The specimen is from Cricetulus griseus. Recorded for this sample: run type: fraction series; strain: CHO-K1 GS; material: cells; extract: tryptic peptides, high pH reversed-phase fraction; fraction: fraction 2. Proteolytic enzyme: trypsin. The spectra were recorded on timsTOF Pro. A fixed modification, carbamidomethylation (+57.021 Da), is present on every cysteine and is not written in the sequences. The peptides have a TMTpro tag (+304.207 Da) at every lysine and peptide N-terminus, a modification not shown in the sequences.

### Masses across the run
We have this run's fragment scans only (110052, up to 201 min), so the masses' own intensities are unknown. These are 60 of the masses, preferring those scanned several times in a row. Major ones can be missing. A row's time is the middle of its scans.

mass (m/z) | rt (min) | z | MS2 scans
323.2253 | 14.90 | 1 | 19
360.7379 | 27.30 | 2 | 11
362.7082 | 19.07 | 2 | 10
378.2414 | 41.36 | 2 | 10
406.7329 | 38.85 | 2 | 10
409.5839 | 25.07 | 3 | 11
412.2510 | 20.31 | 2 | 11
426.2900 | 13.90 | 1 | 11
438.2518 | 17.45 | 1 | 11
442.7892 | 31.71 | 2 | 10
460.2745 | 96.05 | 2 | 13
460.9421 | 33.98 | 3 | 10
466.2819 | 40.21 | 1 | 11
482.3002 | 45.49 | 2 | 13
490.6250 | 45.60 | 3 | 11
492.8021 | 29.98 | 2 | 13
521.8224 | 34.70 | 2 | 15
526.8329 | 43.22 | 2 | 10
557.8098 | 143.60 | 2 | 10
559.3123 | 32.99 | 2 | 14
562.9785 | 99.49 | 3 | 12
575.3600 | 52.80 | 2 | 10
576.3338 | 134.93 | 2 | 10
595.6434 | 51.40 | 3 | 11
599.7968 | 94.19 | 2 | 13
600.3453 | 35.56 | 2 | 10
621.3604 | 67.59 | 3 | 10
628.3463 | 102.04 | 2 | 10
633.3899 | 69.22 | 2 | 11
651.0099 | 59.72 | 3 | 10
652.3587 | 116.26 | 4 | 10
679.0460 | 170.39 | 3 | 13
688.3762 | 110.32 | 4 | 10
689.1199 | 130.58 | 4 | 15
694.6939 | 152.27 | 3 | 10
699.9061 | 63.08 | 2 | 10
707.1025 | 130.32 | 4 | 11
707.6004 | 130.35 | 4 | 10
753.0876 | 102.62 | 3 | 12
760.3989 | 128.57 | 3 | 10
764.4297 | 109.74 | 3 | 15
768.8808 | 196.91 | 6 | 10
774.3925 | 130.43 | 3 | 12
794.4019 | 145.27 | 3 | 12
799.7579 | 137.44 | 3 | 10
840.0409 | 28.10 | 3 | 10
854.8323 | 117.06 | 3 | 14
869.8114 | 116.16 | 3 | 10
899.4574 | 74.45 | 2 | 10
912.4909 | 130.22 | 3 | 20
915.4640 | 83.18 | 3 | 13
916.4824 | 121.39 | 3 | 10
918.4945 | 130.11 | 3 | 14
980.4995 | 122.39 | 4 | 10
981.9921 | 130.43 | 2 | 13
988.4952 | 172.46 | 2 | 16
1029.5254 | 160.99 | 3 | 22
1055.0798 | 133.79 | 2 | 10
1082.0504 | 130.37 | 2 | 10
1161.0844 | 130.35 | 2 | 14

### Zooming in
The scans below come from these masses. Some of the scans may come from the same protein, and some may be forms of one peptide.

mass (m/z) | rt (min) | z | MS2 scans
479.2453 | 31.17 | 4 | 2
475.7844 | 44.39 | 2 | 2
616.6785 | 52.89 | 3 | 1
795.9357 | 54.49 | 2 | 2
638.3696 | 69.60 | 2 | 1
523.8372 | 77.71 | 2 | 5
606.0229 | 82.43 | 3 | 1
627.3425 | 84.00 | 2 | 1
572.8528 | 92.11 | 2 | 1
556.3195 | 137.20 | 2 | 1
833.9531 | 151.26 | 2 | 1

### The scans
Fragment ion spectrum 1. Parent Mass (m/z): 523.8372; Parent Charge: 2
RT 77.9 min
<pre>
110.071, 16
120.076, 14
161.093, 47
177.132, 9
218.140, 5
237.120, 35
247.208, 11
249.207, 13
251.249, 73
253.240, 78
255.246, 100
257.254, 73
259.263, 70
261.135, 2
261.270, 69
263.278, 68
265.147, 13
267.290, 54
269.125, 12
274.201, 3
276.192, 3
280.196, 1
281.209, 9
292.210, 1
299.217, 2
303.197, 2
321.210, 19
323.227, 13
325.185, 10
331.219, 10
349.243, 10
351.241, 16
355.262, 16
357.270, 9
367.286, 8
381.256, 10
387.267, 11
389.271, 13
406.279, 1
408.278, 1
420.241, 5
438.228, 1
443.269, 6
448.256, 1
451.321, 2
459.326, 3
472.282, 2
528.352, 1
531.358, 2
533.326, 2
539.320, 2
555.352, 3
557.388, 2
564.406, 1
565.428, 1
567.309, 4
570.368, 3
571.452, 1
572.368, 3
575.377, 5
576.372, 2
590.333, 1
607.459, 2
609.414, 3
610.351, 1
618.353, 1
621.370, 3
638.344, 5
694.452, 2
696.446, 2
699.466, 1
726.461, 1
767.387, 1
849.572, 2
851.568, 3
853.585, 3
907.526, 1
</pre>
Rank 1: no peptide assigned

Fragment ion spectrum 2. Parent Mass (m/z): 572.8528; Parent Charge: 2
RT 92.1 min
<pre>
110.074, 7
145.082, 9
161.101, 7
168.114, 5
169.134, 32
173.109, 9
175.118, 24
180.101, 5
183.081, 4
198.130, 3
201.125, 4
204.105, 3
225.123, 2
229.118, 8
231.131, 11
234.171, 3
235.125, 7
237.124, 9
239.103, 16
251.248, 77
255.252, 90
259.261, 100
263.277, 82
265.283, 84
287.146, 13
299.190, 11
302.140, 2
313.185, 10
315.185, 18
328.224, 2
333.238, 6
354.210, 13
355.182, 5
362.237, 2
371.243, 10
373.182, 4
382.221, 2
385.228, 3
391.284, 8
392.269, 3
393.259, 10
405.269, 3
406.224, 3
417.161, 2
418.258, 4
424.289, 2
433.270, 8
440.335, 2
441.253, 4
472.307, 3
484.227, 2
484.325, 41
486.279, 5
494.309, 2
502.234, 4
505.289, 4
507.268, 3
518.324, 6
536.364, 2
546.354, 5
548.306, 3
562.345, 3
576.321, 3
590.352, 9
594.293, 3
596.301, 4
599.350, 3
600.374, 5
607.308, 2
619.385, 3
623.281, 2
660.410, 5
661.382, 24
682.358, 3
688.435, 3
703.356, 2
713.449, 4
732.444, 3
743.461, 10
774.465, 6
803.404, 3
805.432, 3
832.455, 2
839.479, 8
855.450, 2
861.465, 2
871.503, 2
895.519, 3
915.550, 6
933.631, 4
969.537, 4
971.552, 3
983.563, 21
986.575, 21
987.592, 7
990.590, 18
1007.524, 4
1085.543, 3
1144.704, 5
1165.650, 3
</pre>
Rank 1: GEGLLPVR (45%); alternatively none of these (55%)
Explained peaks: y1 175.118 | y3 371.243 | y4 484.325 | b1 362.237 | b3 548.306 | b4 661.382 | b5 774.465 | y3-NH3 354.210 | prec 1144.704

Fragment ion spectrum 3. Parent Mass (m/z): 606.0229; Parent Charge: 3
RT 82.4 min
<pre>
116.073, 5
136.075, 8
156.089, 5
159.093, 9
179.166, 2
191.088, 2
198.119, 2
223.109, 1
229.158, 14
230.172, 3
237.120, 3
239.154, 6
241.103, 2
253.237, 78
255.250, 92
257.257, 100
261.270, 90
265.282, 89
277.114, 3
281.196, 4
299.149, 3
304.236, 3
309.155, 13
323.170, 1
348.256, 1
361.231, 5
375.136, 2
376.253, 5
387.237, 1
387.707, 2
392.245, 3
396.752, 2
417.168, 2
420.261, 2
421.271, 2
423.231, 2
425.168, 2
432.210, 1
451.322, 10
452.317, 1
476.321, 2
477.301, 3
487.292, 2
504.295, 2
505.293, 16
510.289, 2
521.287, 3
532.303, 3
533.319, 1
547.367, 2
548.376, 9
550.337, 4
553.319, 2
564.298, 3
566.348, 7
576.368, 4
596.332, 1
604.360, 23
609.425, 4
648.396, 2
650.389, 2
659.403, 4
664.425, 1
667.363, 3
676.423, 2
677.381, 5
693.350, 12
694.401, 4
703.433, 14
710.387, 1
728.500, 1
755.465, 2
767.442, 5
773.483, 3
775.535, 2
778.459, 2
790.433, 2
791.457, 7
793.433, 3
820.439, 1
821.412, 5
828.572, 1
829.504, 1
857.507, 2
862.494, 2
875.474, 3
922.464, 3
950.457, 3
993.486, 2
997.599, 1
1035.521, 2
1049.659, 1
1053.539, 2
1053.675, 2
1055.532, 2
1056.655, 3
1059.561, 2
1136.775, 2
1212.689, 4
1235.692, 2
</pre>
Rank 1: AEVVPGPAPQDK (90%)
Explained peaks: y1 451.322 | y2 566.348 | y3 694.401 | y4 791.457 | y5 862.494 | y9 1212.689 | b1 376.253 | b2 505.293 | b3 604.360 | b4 703.433 | b6 857.507 | y3-NH3 677.381 | y5-NH3^2 423.231 | b2-H2O 487.292 | a1 348.256 | a2 477.301 | a3 576.368 | a6 829.504

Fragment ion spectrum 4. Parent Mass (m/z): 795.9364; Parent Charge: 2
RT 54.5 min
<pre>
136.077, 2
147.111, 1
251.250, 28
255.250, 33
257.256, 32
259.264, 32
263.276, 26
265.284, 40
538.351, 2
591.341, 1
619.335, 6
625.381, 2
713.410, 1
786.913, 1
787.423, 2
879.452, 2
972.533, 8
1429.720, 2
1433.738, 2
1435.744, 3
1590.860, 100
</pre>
Rank 1: GQEPYSSSK (90%)
Explained peaks: y2 538.351 | y3 625.381 | y6 972.533 | b3 619.335 | b5 879.452 | a3 591.341 | prec-NH3^2 787.423 | prec 1590.860 | Y immonium 136.077

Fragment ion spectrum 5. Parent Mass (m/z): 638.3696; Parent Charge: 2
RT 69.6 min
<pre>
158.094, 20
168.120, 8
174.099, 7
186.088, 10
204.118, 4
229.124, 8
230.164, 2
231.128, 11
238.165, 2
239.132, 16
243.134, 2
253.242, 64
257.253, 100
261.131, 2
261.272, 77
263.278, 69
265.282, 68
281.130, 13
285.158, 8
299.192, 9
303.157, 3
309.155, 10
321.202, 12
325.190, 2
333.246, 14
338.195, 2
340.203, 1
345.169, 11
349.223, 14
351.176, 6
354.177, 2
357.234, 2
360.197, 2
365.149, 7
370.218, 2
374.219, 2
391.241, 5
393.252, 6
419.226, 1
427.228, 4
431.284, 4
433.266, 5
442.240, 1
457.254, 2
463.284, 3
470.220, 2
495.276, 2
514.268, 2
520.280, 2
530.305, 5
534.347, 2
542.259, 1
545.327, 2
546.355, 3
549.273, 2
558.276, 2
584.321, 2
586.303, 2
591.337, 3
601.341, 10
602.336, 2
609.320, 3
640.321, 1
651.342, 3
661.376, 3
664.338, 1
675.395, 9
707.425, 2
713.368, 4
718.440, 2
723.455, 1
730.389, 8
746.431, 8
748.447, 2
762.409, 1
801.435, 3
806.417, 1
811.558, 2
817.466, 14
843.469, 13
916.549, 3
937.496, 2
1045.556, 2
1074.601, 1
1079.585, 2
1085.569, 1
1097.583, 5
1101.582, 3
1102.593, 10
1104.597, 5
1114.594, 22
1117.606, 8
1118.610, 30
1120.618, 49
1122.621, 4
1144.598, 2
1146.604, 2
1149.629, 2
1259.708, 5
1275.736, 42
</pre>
Rank 1: QLEAAVGGAR (90%)
Explained peaks: y4 360.197 | y6 530.305 | y7 601.341 | y8 730.389 | y9 843.469 | b1 433.266 | b2 546.355 | b3 675.395 | b4 746.431 | b5 817.466 | b6 916.549 | y1-NH3 158.094 | y5-NH3 442.240 | y7-NH3 584.321 | y8-NH3 713.368 | a4 718.440 | prec 1275.736

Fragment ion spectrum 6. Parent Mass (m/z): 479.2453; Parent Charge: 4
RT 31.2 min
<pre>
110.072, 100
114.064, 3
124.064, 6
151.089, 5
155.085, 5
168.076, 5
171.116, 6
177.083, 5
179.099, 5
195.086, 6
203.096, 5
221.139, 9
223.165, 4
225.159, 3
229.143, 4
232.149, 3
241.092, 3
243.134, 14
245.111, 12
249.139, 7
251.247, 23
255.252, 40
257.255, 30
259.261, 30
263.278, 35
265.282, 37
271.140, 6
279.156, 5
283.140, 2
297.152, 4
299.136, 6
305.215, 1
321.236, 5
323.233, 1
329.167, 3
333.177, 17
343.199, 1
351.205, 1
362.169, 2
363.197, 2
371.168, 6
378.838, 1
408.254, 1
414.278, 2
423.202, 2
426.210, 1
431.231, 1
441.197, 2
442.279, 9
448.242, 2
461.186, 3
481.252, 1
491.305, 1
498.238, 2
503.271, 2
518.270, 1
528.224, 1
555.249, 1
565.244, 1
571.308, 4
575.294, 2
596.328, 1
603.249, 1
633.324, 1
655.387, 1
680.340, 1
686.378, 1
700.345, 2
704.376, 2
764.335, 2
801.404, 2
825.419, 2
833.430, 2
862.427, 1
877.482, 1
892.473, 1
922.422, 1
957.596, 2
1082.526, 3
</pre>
Rank 1: no peptide assigned

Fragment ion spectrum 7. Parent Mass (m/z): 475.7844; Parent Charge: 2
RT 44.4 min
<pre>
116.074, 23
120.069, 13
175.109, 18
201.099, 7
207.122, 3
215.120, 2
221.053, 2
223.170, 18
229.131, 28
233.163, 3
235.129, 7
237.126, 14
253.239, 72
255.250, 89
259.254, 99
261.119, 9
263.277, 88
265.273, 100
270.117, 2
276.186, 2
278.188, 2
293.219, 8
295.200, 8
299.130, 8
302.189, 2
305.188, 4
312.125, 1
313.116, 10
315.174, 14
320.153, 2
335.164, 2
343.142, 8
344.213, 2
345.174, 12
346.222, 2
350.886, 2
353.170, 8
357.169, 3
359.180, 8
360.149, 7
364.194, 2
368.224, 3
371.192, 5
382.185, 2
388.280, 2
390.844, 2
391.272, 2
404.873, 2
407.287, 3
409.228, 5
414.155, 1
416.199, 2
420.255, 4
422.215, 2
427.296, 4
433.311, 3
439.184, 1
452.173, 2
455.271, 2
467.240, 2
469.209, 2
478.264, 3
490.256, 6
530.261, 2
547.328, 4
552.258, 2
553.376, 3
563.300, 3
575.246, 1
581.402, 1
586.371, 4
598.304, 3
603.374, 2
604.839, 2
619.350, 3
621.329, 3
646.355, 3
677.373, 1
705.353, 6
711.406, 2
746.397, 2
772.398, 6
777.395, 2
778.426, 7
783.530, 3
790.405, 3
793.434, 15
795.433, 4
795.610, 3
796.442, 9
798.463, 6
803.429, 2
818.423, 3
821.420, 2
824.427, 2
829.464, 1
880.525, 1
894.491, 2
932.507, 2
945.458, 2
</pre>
Rank 1: unknown

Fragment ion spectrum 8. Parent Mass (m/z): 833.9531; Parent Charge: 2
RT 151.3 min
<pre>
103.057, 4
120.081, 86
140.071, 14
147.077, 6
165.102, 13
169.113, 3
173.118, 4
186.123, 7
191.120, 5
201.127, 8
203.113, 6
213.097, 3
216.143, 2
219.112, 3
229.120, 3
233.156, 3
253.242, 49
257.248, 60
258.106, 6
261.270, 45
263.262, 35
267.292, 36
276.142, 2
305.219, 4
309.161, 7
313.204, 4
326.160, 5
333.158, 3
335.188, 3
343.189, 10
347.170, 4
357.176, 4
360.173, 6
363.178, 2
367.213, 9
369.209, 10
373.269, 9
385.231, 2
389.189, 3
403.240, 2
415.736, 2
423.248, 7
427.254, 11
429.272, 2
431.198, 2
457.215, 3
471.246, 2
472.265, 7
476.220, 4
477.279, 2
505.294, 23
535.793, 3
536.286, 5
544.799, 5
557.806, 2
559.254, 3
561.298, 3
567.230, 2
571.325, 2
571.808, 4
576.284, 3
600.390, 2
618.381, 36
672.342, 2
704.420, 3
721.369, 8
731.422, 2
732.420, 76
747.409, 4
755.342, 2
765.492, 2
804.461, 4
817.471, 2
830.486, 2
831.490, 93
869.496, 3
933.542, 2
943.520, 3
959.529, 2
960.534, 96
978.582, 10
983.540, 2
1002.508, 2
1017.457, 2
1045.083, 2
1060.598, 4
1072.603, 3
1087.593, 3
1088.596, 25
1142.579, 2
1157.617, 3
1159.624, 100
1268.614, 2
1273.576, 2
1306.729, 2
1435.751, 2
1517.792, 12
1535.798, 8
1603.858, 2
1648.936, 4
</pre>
Rank 1: EAINVEQAFQTI (99%)
Explained peaks: b2 505.294 | b3 618.381 | b4 732.420 | b5 831.490 | b6 960.534 | b7 1088.596 | b8 1159.624 | b11 1535.798 | y5-H2O 561.298 | b6-NH3 943.520 | b11-H2O 1517.792 | a7 1060.598 | AF-CO internal 191.120 | AF internal 219.112 | VE internal 229.120 | EQ internal 258.106 | QAF internal 347.170 | VEQ internal 357.176 | F immonium 120.081

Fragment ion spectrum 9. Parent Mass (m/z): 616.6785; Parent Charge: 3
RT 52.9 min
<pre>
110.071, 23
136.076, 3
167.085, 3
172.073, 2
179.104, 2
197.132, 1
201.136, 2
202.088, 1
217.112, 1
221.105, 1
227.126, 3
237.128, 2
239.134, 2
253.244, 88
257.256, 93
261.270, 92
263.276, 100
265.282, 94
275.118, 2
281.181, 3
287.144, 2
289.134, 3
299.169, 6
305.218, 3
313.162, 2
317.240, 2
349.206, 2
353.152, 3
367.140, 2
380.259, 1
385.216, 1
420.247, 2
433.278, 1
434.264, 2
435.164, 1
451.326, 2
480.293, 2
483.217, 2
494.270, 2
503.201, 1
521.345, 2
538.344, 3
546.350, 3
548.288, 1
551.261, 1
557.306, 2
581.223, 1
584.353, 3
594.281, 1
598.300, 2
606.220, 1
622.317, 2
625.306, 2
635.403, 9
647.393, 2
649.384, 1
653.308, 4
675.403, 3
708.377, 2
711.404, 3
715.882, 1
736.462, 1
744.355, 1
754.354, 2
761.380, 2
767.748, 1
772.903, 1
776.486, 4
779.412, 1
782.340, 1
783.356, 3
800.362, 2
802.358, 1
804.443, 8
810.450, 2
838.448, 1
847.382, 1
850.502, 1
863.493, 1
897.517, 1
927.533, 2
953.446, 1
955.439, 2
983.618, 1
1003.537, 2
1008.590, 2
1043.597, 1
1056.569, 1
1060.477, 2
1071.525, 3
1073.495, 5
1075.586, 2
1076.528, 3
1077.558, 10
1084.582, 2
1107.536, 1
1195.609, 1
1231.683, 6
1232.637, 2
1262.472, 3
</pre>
Rank 1: QLEEHGGGTPSK (90%)
Explained peaks: y1 451.326 | y2 538.344 | y3 635.403 | y4 736.462 | y6 850.502 | y11^2 708.377 | b1 433.278 | b2 546.350 | b3 675.403 | b4 804.443 | b9-H2O 1195.609 | b9-H2O^2 598.300 | a3 647.393 | H immonium 110.071 | whole tag 305.218

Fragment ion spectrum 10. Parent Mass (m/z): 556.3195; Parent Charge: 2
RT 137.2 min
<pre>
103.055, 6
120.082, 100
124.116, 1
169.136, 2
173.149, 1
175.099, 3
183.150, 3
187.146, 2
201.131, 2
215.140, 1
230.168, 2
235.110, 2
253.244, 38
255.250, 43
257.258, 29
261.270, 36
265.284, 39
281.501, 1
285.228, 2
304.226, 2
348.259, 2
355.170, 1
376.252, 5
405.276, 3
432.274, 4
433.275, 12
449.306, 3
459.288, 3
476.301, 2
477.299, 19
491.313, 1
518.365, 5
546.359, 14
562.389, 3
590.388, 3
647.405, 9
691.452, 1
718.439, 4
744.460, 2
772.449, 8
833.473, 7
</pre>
Rank 1: ATIGADFL (65%); alternatively none of these (35%)
Explained peaks: b1 376.252 | b2 477.299 | b3 590.388 | b4 647.405 | b5 718.439 | b6 833.473 | b2-H2O 459.288 | a1 348.259 | a2 449.306 | a3 562.389 | F immonium 120.082

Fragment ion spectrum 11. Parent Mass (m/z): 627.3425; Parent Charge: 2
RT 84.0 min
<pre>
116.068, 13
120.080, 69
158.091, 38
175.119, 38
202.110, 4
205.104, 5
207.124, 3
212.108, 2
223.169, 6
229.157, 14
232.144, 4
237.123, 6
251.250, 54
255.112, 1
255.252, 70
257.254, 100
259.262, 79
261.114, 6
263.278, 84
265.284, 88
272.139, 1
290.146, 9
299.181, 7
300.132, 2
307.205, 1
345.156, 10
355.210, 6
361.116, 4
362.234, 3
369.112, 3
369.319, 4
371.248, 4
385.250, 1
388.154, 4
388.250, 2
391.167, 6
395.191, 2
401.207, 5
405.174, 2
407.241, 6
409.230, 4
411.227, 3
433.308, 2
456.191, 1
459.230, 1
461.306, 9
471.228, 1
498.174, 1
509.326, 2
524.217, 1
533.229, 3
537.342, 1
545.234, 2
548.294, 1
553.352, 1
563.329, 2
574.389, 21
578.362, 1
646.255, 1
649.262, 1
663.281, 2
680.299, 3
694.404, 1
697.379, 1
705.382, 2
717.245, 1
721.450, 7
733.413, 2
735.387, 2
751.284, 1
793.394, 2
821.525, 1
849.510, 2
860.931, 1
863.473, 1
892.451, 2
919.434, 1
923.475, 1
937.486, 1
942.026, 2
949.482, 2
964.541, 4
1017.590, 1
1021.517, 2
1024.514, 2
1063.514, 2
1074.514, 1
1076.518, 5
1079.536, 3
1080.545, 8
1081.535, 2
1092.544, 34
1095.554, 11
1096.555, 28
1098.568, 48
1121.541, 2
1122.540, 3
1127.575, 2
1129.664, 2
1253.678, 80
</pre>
Rank 1: GVLFQDDR (99%)
Explained peaks: y1 175.119 | y2 290.146 | y3 405.174 | y4 533.229 | y5 680.299 | y6 793.394 | y7 892.451 | b1 362.234 | b2 461.306 | b3 574.389 | b4 721.450 | b5 849.510 | b6 964.541 | y1-NH3 158.091 | y2-H2O 272.139 | y3-NH3 388.154 | y5-NH3 663.281 | a2 433.308 | a5 821.525 | prec 1253.678 | F immonium 120.080

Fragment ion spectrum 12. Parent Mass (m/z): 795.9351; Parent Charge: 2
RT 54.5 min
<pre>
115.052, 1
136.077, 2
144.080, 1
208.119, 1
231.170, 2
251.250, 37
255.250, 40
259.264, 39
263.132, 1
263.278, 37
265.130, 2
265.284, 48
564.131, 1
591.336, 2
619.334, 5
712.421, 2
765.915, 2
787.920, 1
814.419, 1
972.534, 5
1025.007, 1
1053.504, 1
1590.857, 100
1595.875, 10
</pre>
Rank 1: GQEPYSSSK (90%)
Explained peaks: y4 712.421 | y6 972.534 | b3 619.334 | b7 1053.504 | a3 591.336 | prec 1590.857 | Y immonium 136.077

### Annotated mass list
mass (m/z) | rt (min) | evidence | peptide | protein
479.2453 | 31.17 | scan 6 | not assigned | -
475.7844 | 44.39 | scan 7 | not assigned | -
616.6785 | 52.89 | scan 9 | QLEEHGGGTPSK | 28S rRNA (cytosine-C(5))-methyltransferase (A0A061IBM6)
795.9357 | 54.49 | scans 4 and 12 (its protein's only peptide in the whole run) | GQEPYSSSK | Hsd17b7 (rests on one peptide)
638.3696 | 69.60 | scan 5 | QLEAAVGGAR | Xylulose kinase (A0A8C2MKW5)
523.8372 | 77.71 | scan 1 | not assigned | -
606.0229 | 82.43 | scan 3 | AEVVPGPAPQDK | 28S rRNA (cytosine-C(5))-methyltransferase (A0A061IBM6)
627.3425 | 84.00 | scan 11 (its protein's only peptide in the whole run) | GVLFQDDR | Costars family protein ABRACL (G3GW53) (rests on one peptide)
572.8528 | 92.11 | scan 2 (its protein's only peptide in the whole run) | GEGLLPVR (only a guess) | Ros1, if the peptide is right (rests on one peptide)
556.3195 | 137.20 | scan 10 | ATIGADFL (uncertain) | Rab7a, if the peptide is right
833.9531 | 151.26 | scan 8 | EAINVEQAFQTI | Rab7a

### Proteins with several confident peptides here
- Scans 3 and 9: 2 peptides of 28S rRNA (cytosine-C(5))-methyltransferase (H671_4g11615, A0A061IBM6). These scans cover residues 554-565 and 662-673 of its 702 residues.